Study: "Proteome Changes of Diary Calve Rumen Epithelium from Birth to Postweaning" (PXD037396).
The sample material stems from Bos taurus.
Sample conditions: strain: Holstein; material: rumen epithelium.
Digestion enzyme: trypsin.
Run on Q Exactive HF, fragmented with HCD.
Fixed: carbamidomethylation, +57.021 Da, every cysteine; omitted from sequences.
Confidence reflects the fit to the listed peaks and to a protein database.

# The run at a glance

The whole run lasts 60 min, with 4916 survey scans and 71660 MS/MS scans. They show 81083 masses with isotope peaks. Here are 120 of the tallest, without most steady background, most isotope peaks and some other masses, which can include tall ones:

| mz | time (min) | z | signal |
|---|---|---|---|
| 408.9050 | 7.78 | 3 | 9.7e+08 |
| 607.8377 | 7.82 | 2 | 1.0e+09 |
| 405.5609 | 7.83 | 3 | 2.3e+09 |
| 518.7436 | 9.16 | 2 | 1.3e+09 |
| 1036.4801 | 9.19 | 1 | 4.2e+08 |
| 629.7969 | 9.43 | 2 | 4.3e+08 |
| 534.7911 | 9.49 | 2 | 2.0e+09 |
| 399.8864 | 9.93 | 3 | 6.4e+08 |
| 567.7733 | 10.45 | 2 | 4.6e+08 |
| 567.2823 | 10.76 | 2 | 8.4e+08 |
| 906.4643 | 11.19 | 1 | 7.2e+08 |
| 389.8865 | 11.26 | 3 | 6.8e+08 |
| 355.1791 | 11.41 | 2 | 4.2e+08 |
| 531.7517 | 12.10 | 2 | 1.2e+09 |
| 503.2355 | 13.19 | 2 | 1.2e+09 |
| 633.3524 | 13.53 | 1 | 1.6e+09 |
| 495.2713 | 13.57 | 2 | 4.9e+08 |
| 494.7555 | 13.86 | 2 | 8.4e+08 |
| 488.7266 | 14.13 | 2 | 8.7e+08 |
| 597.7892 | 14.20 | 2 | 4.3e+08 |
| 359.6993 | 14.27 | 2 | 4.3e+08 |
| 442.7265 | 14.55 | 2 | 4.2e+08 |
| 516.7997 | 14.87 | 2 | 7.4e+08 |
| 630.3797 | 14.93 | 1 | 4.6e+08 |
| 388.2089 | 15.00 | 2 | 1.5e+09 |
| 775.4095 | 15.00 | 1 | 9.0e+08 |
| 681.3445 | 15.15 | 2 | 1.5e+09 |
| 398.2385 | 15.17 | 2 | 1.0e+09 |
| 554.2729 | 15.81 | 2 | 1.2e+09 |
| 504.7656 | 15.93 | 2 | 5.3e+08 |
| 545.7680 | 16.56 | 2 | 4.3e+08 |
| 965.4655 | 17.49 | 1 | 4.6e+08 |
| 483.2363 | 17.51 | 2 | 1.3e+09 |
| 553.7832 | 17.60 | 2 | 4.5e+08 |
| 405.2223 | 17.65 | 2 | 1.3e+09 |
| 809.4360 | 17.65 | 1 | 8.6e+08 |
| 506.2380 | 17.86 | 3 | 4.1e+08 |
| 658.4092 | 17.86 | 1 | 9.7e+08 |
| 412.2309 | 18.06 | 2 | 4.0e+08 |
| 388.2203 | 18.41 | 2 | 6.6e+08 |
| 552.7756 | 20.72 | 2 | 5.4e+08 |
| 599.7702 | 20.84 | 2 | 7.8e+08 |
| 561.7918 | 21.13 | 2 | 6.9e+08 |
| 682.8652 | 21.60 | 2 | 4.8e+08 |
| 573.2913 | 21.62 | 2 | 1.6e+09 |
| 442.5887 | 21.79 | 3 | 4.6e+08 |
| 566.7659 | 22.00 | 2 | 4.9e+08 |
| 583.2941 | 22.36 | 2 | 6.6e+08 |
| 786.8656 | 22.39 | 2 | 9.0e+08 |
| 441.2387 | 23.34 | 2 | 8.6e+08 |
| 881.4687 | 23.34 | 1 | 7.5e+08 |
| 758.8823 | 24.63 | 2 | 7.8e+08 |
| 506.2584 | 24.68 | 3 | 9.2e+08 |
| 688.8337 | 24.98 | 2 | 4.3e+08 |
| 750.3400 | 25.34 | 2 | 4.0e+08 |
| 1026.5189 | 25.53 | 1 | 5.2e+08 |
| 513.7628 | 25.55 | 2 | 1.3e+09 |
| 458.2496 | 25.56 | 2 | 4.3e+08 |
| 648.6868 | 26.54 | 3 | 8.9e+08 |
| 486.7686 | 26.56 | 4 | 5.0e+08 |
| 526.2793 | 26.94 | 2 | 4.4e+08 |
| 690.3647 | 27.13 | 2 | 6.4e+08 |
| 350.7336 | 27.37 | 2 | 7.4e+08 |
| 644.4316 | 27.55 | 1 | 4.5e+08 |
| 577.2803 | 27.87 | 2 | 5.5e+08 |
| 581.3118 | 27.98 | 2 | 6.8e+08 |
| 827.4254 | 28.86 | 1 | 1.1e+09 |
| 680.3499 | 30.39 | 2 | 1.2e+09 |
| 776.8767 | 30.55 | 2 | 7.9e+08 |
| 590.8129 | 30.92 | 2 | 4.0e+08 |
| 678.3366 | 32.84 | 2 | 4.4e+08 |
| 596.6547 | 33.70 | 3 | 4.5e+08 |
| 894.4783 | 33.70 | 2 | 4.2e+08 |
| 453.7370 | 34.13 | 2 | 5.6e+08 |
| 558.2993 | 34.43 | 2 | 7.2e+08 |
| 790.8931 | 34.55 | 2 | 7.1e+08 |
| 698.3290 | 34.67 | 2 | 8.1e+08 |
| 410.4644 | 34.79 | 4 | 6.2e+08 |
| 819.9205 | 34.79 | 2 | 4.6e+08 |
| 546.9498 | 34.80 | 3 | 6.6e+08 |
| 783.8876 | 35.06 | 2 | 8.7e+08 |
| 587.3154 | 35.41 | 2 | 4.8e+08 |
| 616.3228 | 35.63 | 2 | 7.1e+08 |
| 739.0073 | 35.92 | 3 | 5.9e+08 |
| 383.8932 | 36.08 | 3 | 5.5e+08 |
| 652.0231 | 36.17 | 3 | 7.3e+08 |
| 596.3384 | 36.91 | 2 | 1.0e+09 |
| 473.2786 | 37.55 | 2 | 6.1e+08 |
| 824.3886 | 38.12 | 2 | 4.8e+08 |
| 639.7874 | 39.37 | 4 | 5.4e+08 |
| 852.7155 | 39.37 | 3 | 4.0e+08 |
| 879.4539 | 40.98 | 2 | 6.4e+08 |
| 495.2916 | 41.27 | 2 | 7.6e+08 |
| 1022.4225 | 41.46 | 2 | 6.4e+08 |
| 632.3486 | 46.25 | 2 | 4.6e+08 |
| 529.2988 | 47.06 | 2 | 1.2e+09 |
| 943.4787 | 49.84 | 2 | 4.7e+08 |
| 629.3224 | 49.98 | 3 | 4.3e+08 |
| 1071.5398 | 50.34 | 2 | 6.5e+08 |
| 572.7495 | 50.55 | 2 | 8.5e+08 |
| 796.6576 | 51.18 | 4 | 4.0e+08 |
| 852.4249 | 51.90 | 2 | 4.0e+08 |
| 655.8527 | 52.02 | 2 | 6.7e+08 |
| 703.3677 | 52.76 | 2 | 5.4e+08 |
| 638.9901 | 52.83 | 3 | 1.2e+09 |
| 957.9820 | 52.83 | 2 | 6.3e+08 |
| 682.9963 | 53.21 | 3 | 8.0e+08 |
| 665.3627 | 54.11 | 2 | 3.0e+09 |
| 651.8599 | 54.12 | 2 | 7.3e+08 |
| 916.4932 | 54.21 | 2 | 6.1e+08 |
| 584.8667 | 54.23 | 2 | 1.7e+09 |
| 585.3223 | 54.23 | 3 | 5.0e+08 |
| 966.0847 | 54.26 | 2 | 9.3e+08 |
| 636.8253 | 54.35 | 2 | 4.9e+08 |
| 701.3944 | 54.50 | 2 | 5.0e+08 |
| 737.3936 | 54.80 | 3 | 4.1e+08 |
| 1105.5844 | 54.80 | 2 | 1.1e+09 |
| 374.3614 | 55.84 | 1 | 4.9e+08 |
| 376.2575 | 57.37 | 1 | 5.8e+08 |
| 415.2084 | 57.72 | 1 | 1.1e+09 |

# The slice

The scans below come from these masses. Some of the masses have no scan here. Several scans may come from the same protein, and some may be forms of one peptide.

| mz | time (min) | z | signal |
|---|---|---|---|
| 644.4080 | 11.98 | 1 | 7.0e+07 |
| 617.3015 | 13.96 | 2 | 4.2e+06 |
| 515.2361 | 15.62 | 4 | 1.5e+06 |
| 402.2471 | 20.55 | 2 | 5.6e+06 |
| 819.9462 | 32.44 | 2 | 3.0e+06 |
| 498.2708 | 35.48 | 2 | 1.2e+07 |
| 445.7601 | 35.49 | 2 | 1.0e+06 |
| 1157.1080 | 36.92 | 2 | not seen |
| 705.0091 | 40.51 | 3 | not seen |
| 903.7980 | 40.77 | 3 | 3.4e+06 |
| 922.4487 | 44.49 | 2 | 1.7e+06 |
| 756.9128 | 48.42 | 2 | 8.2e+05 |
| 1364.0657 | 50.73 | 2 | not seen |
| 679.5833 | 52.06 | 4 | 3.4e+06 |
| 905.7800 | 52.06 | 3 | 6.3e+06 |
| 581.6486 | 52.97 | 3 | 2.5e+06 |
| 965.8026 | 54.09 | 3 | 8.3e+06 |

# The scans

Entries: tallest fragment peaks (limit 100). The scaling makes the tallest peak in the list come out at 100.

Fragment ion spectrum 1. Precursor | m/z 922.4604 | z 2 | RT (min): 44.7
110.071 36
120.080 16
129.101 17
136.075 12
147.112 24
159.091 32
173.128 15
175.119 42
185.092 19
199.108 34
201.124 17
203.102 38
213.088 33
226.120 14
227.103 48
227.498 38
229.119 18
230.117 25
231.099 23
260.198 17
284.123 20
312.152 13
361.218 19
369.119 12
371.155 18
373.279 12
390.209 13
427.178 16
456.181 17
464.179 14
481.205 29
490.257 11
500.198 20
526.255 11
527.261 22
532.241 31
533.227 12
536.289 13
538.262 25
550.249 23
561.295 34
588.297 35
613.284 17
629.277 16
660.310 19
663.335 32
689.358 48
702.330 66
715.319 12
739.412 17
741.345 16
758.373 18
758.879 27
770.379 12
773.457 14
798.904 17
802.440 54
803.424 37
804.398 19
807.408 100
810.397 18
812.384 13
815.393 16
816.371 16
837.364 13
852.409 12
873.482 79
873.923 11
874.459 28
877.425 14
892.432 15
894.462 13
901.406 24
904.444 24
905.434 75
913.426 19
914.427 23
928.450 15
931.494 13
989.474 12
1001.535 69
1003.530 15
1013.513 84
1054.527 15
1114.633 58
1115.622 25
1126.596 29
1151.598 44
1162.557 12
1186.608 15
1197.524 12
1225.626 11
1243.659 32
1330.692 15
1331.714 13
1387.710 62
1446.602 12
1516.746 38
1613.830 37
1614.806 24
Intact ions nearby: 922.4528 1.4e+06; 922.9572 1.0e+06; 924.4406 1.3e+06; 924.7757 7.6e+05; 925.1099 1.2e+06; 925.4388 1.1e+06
Top hit: TEPEGSELQALQAEVSR (prob. 0.99)
Matched peaks:
* 175.119 = y1
* 361.218 = y3
* 490.257 = y4
* 561.295 = y5
* 689.358 = y6
* 802.440 = y7
* 873.482 = y8
* 1001.535 = y9
* 1114.633 = y10
* 1243.659 = y11
* 1330.692 = y12
* 1387.710 = y13
* 1516.746 = y14
* 758.879 = y14(2+)
* 1613.830 = y15
* 807.408 = y15(2+)
* 231.099 = b2
* 798.904 = y15-NH3(2+)
* 213.088 = b2-H2O
* 203.102 = a2
* 284.123 = int(PEG)
* 371.155 = int(PEGS)
* 500.198 = int(PEGSE)
* 613.284 = int(PEGSEL)

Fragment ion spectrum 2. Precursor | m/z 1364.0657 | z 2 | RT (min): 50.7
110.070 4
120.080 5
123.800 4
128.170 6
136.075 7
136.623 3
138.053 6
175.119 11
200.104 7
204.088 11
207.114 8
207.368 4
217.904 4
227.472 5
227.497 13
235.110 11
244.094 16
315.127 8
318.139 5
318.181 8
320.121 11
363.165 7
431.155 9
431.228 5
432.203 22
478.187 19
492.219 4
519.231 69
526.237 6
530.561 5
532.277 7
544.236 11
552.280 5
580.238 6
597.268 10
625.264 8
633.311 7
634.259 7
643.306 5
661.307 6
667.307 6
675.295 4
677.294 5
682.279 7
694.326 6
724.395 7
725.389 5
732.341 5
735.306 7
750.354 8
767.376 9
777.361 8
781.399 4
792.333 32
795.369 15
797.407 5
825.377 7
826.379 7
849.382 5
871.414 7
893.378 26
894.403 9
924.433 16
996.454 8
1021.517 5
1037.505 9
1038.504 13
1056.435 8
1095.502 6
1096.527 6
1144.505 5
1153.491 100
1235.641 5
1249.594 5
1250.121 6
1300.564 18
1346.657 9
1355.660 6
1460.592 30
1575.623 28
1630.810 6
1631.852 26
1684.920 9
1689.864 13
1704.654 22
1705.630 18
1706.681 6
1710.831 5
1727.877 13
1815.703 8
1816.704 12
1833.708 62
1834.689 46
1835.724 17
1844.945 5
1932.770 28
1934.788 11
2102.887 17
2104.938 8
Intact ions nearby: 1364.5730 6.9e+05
Top hit: YAQDFGLVEEDCFPYTGTDSPCR (prob. 0.99)
Matched peaks:
* 175.119 = y1
* 432.203 = y3
* 519.231 = y4
* 634.259 = y5
* 735.306 = y6
* 792.333 = y7
* 893.378 = y8
* 1056.435 = y9
* 1153.491 = y10
* 1300.564 = y11
* 1460.592 = y12
* 1575.623 = y13
* 1704.654 = y14
* 1833.708 = y15
* 1932.770 = y16
* 2102.887 = y18
* 235.110 = b2
* 363.165 = b3
* 478.187 = b4
* 625.264 = b5
* 682.279 = b6
* 795.369 = b7
* 1815.703 = y15-H2O
* 1816.704 = y15-NH3
* 777.361 = b7-H2O
* 207.114 = a2
* 597.268 = a5
* 767.376 = a7
* 200.104 = int(AQ)
* 244.094 = int(QD)
* 315.127 = int(AQD)
* 318.181 = int(FGL)
* 120.080 = immonium F
* 136.075 = immonium Y

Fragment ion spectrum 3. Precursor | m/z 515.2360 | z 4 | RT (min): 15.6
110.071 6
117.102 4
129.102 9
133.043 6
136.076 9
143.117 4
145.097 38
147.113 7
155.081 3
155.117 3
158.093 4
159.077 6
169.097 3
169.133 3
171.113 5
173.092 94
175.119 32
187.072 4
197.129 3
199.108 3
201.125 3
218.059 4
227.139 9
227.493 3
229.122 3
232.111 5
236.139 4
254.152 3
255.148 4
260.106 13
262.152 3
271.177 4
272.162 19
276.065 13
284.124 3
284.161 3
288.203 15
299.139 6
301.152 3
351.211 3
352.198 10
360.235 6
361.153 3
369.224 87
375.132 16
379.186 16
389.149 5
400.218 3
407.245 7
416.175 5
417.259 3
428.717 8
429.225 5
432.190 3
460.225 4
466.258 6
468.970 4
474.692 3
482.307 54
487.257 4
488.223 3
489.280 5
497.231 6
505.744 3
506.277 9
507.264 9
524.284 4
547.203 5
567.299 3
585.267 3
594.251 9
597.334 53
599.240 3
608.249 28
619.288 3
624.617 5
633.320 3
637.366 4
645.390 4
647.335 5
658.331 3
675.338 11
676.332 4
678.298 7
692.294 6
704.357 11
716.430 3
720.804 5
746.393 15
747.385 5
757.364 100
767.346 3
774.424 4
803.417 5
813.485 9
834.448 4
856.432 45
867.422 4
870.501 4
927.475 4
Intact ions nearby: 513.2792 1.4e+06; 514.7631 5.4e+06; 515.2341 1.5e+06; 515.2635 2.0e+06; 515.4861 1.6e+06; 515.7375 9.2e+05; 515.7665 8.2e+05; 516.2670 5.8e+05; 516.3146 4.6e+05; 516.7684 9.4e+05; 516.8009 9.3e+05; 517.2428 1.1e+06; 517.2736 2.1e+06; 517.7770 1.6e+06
Top hit: unknown

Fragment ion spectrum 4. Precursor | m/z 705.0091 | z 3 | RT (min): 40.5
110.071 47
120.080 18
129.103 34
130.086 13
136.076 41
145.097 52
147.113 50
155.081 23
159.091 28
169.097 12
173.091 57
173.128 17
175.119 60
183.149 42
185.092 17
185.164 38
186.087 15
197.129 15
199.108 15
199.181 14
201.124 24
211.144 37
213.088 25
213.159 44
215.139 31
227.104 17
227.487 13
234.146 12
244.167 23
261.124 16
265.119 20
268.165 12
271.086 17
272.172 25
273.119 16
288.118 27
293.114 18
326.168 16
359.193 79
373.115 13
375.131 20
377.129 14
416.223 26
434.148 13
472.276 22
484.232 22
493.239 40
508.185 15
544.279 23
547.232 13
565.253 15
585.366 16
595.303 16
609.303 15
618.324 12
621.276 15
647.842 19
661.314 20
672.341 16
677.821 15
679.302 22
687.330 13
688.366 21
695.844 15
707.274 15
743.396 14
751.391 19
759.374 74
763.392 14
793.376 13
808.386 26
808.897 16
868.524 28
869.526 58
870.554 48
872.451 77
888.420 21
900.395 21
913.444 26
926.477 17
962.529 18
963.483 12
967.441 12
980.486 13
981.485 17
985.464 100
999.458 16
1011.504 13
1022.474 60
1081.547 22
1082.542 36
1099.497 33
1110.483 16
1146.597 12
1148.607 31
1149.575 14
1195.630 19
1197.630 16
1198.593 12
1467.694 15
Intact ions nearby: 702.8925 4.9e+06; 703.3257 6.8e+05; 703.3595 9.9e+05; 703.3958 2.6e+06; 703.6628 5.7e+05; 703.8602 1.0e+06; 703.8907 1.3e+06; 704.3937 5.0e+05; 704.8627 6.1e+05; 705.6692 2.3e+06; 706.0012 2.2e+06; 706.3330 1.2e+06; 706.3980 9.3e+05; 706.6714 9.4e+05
Top hit: TADPLCYGHTQFHLLPDK (prob. 0.90)
Matched peaks:
* 147.113 = y1
* 359.193 = y3
* 472.276 = y4
* 585.366 = y5
* 618.324 = y10(2+)
* 808.386 = y13(2+)
* 913.444 = y15(2+)
* 609.303 = y15(3+)
* 173.091 = b2
* 288.118 = b3
* 129.103 = y1-H2O
* 130.086 = y1-NH3
* 1081.547 = y9-NH3
* 155.081 = b2-H2O
* 145.097 = a2
* 326.168 = int(DPL)
* 110.071 = immonium H
* 120.080 = immonium F
* 136.076 = immonium Y

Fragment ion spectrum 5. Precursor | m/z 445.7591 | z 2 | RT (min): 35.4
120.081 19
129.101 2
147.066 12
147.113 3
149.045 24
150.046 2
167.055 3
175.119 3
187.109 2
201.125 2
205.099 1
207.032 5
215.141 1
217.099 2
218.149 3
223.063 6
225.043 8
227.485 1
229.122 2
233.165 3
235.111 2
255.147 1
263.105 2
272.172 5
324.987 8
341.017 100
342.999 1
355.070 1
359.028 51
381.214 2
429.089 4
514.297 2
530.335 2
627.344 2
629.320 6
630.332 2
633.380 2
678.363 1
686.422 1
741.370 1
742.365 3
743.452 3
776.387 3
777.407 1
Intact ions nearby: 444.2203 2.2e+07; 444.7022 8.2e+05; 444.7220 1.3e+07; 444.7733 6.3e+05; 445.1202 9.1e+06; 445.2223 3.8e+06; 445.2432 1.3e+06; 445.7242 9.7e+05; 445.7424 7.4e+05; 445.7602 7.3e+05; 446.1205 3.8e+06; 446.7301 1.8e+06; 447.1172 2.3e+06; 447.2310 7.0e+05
Top hit: FGGVIELR (prob. 0.90)
Matched peaks:
* 175.119 = y1
* 530.335 = y4
* 686.422 = y6
* 743.452 = y7
* 205.099 = b2
* 120.081 = immonium F

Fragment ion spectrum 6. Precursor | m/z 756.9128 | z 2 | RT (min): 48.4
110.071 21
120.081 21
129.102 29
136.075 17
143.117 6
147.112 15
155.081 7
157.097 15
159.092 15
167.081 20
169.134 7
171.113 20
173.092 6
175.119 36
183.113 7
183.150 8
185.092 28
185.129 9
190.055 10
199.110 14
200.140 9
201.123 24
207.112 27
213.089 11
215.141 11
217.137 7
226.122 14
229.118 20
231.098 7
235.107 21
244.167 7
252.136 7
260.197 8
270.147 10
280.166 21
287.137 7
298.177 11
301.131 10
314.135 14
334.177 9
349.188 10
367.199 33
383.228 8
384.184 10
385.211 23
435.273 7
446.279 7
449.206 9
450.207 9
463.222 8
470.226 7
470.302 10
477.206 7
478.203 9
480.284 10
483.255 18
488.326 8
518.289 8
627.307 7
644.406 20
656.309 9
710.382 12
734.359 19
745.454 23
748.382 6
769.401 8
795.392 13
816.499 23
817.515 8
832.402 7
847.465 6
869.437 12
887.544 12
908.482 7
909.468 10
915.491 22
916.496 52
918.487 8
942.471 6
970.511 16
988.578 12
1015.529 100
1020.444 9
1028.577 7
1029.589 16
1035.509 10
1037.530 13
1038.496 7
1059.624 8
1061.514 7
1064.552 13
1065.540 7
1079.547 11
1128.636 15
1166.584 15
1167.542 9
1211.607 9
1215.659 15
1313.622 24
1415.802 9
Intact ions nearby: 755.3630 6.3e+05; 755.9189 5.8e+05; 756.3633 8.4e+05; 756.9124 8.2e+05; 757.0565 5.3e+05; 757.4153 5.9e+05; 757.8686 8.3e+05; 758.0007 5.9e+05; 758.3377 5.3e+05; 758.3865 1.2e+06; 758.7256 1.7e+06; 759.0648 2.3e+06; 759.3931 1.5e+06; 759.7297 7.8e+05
Top hit: PSLSLPAITDEEIK (prob. 0.99)
Matched peaks:
* 147.112 = y1
* 260.197 = y2
* 518.289 = y4
* 734.359 = y6
* 918.487 = y8
* 1015.529 = y9
* 1128.636 = y10
* 1215.659 = y11
* 185.092 = b2
* 298.177 = b3
* 385.211 = b4
* 129.102 = y1-H2O
* 167.081 = b2-H2O
* 280.166 = b3-H2O
* 367.199 = b4-H2O
* 480.284 = b5-H2O
* 157.097 = a2
* 383.228 = int(PAIT)

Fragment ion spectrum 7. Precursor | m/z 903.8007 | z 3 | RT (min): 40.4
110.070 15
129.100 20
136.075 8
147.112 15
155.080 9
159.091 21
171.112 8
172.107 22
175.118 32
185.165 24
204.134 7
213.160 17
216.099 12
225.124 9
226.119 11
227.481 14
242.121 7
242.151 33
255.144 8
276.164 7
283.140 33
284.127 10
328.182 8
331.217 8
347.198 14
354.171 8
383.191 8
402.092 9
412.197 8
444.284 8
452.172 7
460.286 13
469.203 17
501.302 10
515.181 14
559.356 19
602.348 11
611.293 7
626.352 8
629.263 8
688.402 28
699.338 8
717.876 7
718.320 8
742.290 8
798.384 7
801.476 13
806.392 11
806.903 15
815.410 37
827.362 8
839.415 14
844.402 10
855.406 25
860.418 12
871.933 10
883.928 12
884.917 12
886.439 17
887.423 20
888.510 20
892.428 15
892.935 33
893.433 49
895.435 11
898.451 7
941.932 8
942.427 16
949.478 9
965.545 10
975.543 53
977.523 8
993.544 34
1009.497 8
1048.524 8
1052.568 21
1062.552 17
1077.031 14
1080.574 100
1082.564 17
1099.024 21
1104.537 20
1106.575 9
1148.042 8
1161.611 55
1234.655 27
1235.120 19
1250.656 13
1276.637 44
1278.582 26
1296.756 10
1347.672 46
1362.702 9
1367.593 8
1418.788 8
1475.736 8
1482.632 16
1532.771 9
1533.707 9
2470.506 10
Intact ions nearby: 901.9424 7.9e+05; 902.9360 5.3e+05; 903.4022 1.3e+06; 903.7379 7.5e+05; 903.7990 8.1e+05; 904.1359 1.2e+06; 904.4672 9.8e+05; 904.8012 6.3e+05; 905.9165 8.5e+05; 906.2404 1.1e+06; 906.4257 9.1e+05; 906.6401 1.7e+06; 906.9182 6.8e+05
Top hit: LQLDRPQAASPGQAN(+0.98)GESSLEVLATR (prob. 0.99)
Matched peaks:
* 175.118 = y1
* 276.164 = y2
* 347.198 = y3
* 460.286 = y4
* 559.356 = y5
* 688.402 = y6
* 801.476 = y7
* 888.510 = y8
* 975.543 = y9
* 1161.611 = y11
* 1276.637 = y12
* 1347.672 = y13
* 1475.736 = y14
* 1532.771 = y15
* 815.410 = y16(2+)
* 242.151 = b2
* 626.352 = b5
* 993.544 = b9
* 1080.574 = b10
* 1234.655 = b12
* 1362.702 = b13
* 806.392 = y16-H2O(2+)
* 806.903 = y16-NH3(2+)
* 225.124 = b2-NH3
* 1062.552 = b10-H2O
* 965.545 = a9
* 155.080 = int(PG)
* 185.165 = int(VL-CO)
* 213.160 = int(VL)
* 226.119 = int(PQ)
* 283.140 = int(PGQ)
* 469.203 = int(PGQAN(+0.98))

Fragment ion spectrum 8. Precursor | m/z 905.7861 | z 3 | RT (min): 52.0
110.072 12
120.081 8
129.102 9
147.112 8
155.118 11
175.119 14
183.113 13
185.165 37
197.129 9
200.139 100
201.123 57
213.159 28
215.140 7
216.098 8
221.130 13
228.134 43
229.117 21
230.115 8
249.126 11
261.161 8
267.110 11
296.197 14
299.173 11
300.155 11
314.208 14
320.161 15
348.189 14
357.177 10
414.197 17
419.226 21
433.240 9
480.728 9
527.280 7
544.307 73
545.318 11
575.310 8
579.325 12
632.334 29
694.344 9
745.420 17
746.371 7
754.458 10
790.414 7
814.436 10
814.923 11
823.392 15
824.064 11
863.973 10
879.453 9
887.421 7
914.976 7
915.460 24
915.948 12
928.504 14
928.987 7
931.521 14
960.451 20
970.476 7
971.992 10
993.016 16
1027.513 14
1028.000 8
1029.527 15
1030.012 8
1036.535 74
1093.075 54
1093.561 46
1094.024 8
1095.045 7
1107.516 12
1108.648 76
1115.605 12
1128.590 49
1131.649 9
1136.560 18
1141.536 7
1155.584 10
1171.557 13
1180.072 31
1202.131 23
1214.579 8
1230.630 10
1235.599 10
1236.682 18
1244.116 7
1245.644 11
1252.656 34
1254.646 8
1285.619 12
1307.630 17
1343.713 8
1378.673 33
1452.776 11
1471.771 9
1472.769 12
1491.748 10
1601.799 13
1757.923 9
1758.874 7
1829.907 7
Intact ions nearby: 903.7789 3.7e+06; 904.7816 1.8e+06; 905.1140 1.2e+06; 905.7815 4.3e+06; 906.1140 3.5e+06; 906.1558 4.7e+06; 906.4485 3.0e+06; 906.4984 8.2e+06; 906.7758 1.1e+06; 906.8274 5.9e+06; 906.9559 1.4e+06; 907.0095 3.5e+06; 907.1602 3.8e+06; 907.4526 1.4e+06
Top hit: DLQSSNQLSNHIASLFHEDQIYR (prob. 0.90)
Matched peaks:
* 175.119 = y1
* 579.325 = y4
* 694.344 = y5
* 823.392 = y6
* 960.451 = y7
* 480.728 = y7(2+)
* 1107.516 = y8
* 1307.630 = y10
* 1378.673 = y11
* 1491.748 = y12
* 746.371 = y12(2+)
* 814.923 = y13(2+)
* 1829.907 = y15
* 915.460 = y15(2+)
* 971.992 = y16(2+)
* 1136.560 = y19(2+)
* 1180.072 = y20(2+)
* 1244.116 = y21(2+)
* 229.117 = b2
* 357.177 = b3
* 1027.513 = y17-NH3(2+)
* 1171.557 = y20-NH3(2+)
* 1235.599 = y21-NH3(2+)
* 201.123 = a2
* 348.189 = int(SLF)
* 419.226 = int(ASLF)
* 110.072 = immonium H
* 120.081 = immonium F

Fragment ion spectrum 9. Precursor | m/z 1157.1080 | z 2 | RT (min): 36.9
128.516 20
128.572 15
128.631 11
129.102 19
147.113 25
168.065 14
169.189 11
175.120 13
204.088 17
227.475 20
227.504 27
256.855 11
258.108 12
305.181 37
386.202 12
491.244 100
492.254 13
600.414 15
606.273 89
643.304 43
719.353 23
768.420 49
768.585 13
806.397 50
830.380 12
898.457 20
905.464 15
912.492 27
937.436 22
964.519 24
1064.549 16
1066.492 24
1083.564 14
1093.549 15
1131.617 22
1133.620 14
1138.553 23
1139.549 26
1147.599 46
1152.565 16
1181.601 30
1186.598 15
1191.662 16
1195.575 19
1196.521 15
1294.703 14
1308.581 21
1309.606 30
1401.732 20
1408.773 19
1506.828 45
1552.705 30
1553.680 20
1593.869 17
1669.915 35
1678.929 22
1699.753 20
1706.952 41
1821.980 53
Top hit: GKAEAADLRPGDIIVSIN(+0.98)GESAK selected as M+1 (prob. 0.85)
Matched peaks:
* 147.113 = y1
* 305.181 = y3
* 491.244 = y5
* 606.273 = y6
* 719.353 = y7
* 806.397 = y8
* 905.464 = y9
* 1131.617 = y11
* 1669.915 = y16
* 386.202 = b4
* 643.304 = b7
* 912.492 = b9
* 1181.601 = b12
* 1506.828 = b15
* 1593.869 = b16
* 1706.952 = b17
* 1821.980 = b18
* 1083.564 = b22(2+)
* 129.102 = y1-H2O
* 1147.599 = parent-H2O(2+)
* 258.108 = int(AAD)

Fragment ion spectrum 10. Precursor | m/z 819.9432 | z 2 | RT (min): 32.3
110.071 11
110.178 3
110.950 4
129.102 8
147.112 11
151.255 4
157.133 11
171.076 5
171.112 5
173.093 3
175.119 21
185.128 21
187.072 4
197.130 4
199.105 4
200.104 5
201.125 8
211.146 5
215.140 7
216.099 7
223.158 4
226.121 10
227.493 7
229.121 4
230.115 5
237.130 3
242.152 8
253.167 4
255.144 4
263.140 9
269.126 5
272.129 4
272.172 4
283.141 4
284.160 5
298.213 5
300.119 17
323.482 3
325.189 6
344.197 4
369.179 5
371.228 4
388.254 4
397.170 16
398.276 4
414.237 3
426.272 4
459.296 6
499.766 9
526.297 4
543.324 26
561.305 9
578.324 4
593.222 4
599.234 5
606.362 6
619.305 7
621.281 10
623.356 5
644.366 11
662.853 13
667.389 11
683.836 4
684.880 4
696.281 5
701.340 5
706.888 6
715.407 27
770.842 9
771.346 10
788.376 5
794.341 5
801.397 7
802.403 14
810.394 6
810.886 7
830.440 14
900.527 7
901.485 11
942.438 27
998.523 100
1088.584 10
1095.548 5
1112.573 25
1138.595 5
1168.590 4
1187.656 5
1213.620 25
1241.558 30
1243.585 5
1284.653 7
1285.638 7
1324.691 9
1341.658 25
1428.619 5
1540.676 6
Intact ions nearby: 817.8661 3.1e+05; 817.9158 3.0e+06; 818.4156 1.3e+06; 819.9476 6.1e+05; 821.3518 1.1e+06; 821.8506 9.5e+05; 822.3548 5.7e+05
Top hit: ALIGATNPADATPGTIR (prob. 0.99)
Matched peaks:
* 175.119 = y1
* 543.324 = y5
* 644.366 = y6
* 715.407 = y7
* 830.440 = y8
* 901.485 = y9
* 998.523 = y10
* 499.766 = y10(2+)
* 1112.573 = y11
* 1213.620 = y12
* 1284.653 = y13
* 1341.658 = y14
* 185.128 = b2
* 298.213 = b3
* 426.272 = b5
* 526.297 = y5-NH3
* 1095.548 = y11-NH3
* 623.356 = b7-H2O
* 157.133 = a2
* 398.276 = a5
* 171.112 = int(IG)
* 173.093 = int(AT)
* 187.072 = int(AD)
* 199.105 = int(TP)
* 215.140 = int(TI)
* 216.099 = int(TN)
* 230.115 = int(GAT)
* 283.141 = int(NPA)

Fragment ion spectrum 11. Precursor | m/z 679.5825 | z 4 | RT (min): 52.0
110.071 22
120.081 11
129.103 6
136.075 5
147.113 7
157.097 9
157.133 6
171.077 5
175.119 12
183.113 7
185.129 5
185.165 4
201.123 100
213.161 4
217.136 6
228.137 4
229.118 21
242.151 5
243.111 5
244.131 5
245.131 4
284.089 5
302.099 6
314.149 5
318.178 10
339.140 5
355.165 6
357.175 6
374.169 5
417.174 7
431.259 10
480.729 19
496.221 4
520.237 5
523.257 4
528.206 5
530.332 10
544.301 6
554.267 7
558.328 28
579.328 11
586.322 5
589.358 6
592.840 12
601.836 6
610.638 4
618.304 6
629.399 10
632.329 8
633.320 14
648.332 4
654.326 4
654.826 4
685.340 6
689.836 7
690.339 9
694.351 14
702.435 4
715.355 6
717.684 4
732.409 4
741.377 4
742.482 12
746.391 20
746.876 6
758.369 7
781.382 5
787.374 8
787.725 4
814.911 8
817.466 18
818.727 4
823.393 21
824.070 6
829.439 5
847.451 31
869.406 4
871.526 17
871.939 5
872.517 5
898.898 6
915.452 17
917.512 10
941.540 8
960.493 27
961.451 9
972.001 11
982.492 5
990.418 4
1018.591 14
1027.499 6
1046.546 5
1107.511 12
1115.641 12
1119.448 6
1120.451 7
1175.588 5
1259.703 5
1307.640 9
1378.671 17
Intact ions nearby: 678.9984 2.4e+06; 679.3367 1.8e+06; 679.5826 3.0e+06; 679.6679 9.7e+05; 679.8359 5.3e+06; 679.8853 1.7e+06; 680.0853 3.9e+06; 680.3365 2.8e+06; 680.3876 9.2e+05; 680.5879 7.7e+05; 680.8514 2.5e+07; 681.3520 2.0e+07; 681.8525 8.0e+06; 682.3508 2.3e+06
Same neutral mass as scan 8, in a different charge state and at about the same time. The peaks in common include that scan's y6, y7(2+), y8, y10, y11, y13(2+), y15(2+) and y16(2+).
Top hit: DLQSSNQLSNHIASLFHEDQIYR (prob. 0.99)
Matched peaks:
* 175.119 = y1
* 579.328 = y4
* 694.351 = y5
* 823.393 = y6
* 480.729 = y7(2+)
* 1107.511 = y8
* 554.267 = y8(2+)
* 1307.640 = y10
* 654.326 = y10(2+)
* 1378.671 = y11
* 689.836 = y11(2+)
* 746.391 = y12(2+)
* 814.911 = y13(2+)
* 871.939 = y14(2+)
* 915.452 = y15(2+)
* 610.638 = y15(3+)
* 972.001 = y16(2+)
* 648.332 = y16(3+)
* 229.118 = b2
* 357.175 = b3
* 1027.499 = y17-NH3(2+)
* 869.406 = b8-NH3
* 201.123 = a2
* 157.133 = int(IA-CO)
* 185.129 = int(IA)
* 242.151 = int(LQ)
* 243.111 = int(NQ)
* 339.140 = int(SNH)
* 417.174 = int(QSSN)
* 520.237 = int(DQIY)
* 110.071 = immonium H
* 120.081 = immonium F
* 136.075 = immonium Y
* 654.826 = y10(2+) iso1
* 690.339 = y11(2+) iso1
Likely also present: VGSPFELVVIGNK (2+), giving y1 147.113, b2 157.097, b3 244.131, y3 318.178, y4 431.259, y5 530.332, y6 629.399, y7 742.482, y8 871.526, y9 1018.591, y10 1115.641, y12 1259.703

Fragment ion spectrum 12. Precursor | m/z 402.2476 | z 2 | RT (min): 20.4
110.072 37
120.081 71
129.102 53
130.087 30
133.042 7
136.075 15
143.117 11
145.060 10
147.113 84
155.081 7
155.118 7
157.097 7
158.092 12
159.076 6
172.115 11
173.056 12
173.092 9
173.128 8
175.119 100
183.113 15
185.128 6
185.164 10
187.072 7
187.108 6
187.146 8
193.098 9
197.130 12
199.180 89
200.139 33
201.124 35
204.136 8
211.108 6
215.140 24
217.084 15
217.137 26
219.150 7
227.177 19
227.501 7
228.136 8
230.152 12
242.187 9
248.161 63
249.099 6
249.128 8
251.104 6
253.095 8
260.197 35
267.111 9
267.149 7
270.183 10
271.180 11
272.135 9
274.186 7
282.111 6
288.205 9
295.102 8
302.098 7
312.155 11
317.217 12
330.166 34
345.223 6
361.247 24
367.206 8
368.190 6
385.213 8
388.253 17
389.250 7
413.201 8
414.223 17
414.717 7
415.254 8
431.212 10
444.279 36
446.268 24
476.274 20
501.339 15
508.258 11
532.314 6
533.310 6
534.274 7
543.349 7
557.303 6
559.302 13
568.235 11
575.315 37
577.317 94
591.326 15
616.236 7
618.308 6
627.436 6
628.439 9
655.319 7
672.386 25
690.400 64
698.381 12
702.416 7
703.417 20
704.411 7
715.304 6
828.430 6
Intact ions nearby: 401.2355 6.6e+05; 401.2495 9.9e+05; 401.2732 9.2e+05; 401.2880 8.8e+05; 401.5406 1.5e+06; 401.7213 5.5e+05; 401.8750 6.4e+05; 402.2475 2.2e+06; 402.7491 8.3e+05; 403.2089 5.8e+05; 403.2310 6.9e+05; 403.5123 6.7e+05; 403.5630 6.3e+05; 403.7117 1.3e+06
Top hit: ILESTLK (prob. 0.65)
Matched peaks:
* 147.113 = y1
* 260.197 = y2
* 361.247 = y3
* 577.317 = y5
* 690.400 = y6
* 227.177 = b2
* 129.102 = y1-H2O
* 130.087 = y1-NH3
* 242.187 = y2-H2O
* 559.302 = y5-H2O
* 672.386 = y6-H2O
* 199.180 = a2
* 312.155 = int(LES-H2O)
* 330.166 = int(LES)
* 431.212 = int(LEST)

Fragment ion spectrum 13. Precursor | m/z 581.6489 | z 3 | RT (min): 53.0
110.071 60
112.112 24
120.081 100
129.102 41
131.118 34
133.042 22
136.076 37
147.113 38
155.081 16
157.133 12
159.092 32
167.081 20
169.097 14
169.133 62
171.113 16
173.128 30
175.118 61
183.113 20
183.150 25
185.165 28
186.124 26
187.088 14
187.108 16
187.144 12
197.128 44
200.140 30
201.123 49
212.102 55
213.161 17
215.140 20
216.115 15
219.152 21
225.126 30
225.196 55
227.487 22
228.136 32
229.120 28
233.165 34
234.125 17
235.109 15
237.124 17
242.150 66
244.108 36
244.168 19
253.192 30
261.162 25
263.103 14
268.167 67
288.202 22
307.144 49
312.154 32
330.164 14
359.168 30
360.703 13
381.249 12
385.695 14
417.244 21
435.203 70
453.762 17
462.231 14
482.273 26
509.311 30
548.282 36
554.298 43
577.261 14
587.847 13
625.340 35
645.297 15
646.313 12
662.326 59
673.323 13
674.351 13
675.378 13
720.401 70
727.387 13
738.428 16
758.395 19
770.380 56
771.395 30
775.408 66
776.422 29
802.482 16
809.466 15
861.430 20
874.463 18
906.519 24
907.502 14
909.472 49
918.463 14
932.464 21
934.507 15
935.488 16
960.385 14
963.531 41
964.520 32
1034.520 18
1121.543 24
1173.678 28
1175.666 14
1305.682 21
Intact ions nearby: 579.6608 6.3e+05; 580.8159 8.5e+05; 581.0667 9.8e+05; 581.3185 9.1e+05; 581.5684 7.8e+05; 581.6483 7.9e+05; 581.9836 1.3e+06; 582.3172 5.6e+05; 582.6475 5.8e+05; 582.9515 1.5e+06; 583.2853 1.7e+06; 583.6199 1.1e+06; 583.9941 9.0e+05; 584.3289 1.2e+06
Top hit: LQPVALSCVLNIGACK (prob. 0.99)
Matched peaks:
* 147.113 = y1
* 307.144 = y2
* 435.203 = y4
* 548.282 = y5
* 662.326 = y6
* 775.408 = y7
* 1034.520 = y9
* 1121.543 = y10
* 1305.682 = y12
* 242.150 = b2
* 509.311 = b5
* 129.102 = y1-H2O
* 645.297 = y6-NH3
* 758.395 = y7-NH3
* 225.126 = b2-NH3
* 133.042 = immonium C(cam)

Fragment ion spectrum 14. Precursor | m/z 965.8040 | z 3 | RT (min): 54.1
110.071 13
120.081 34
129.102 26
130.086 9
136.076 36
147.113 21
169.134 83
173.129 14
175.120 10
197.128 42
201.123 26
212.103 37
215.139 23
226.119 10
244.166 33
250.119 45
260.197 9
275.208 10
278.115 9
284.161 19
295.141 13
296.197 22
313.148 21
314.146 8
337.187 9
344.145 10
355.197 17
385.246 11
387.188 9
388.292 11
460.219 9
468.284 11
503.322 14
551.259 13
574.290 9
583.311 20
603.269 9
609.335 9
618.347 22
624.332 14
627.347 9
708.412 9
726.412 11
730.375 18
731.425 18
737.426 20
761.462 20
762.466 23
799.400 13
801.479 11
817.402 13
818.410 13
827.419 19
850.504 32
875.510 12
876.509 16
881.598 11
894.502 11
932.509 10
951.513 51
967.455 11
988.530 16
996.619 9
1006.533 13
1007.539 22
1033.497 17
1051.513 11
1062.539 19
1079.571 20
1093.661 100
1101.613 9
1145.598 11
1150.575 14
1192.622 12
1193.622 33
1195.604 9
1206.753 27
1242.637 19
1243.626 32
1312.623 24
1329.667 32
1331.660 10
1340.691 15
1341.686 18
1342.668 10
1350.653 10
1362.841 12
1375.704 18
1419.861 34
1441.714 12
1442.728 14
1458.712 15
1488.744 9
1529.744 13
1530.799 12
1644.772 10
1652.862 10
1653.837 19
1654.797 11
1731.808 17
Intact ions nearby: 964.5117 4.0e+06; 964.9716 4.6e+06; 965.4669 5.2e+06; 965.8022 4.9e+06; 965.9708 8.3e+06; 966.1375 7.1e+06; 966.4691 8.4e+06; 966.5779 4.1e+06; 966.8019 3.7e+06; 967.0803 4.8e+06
Top hit: PVSALDFSFSLSDAESYQGYIDDLKK (prob. 0.99)
Matched peaks:
* 147.113 = y1
* 275.208 = y2
* 388.292 = y3
* 503.322 = y4
* 618.347 = y5
* 731.425 = y6
* 894.502 = y7
* 951.513 = y8
* 1079.571 = y9
* 1242.637 = y10
* 1329.667 = y11
* 1458.712 = y12
* 1529.744 = y13
* 1644.772 = y14
* 1731.808 = y15
* 197.128 = b2
* 284.161 = b3
* 355.197 = b4
* 468.284 = b5
* 583.311 = b6
* 730.375 = b7
* 817.402 = b8
* 1051.513 = b10
* 129.102 = y1-H2O
* 130.086 = y1-NH3
* 1062.539 = y9-NH3
* 337.187 = b4-H2O
* 799.400 = b8-H2O
* 1033.497 = b10-H2O
* 169.134 = a2
* 344.145 = int(IDD)
* 387.188 = int(SALD)
* 120.081 = immonium F
* 136.076 = immonium Y
* 818.410 = b8 iso1

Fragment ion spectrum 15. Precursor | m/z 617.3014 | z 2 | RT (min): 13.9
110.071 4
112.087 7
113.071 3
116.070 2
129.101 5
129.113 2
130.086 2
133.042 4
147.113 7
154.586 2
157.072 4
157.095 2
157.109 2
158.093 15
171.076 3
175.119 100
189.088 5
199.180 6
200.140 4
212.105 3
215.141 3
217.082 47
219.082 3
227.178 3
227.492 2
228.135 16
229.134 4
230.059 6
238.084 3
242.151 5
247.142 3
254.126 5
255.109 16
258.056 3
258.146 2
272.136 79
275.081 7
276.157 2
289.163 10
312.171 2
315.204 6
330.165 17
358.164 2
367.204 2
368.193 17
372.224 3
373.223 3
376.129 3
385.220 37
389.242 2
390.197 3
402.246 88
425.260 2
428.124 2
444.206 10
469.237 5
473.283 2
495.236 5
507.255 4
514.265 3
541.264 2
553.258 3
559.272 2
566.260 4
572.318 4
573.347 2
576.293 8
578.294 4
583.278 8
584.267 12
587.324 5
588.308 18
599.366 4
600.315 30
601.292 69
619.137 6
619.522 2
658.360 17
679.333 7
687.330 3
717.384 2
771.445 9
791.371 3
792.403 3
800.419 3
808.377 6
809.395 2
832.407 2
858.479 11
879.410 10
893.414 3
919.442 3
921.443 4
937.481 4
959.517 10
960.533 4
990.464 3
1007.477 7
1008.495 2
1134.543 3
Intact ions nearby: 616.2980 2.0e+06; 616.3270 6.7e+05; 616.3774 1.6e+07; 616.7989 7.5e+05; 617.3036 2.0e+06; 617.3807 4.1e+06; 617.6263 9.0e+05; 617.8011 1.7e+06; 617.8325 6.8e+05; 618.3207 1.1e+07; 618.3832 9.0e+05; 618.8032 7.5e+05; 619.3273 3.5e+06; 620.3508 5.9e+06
Top hit: CNTSIANQAVR (prob. 0.98)
Matched peaks:
* 175.119 = y1
* 473.283 = y4
* 587.324 = y5
* 658.360 = y6
* 771.445 = y7
* 858.479 = y8
* 959.517 = y9
* 275.081 = b2
* 376.129 = b3
* 157.109 = y1-H2O
* 158.093 = y1-NH3
* 258.056 = b2-NH3
* 133.042 = a1
* 112.087 = immonium R-NH3
* 129.113 = immonium R

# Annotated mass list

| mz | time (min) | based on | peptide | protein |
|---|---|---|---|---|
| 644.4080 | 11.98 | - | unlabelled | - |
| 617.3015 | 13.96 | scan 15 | CNTSIANQAVR | PDLIM2 |
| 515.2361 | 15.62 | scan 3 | unlabelled | - |
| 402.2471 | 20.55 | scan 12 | ILESTLK (uncertain) | - |
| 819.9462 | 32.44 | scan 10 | ALIGATNPADATPGTIR | NME3 |
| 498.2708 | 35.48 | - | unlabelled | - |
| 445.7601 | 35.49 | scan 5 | FGGVIELR | RPIA |
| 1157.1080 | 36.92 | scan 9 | GKAEAADLRPGDIIVSIN(+0.98)GESAK selected as M+1 | PDLIM2 |
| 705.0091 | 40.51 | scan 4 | TADPLCYGHTQFHLLPDK | MRPS30 |
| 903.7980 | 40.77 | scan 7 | LQLDRPQAASPGQAN(+0.98)GESSLEVLATR | PDLIM2 |
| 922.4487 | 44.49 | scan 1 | TEPEGSELQALQAEVSR | NUMA1 |
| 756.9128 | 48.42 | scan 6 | PSLSLPAITDEEIK | NUMA1 |
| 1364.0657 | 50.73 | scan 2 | YAQDFGLVEEDCFPYTGTDSPCR | CTSC |
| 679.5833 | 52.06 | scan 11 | DLQSSNQLSNHIASLFHEDQIYR | G6PD |
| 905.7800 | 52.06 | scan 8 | DLQSSNQLSNHIASLFHEDQIYR | G6PD |
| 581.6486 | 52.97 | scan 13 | LQPVALSCVLNIGACK | PPID |
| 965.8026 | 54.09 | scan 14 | PVSALDFSFSLSDAESYQGYIDDLKK | ATP1B3 |

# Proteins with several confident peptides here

- Scans 1 and 6: 2 peptides of Nuclear mitotic apparatus protein 1 (NUMA1, A0ABI0P0E9). These scans cover residues 1114-1130 and 1942-1955 of its 2114 residues.
- Scans 7, 9 and 15: 3 peptides of PDZ and LIM domain protein 2 (PDLIM2, Q3T0C8). These scans cover residues 36-58, 78-103 and 285-295 of its 348 residues.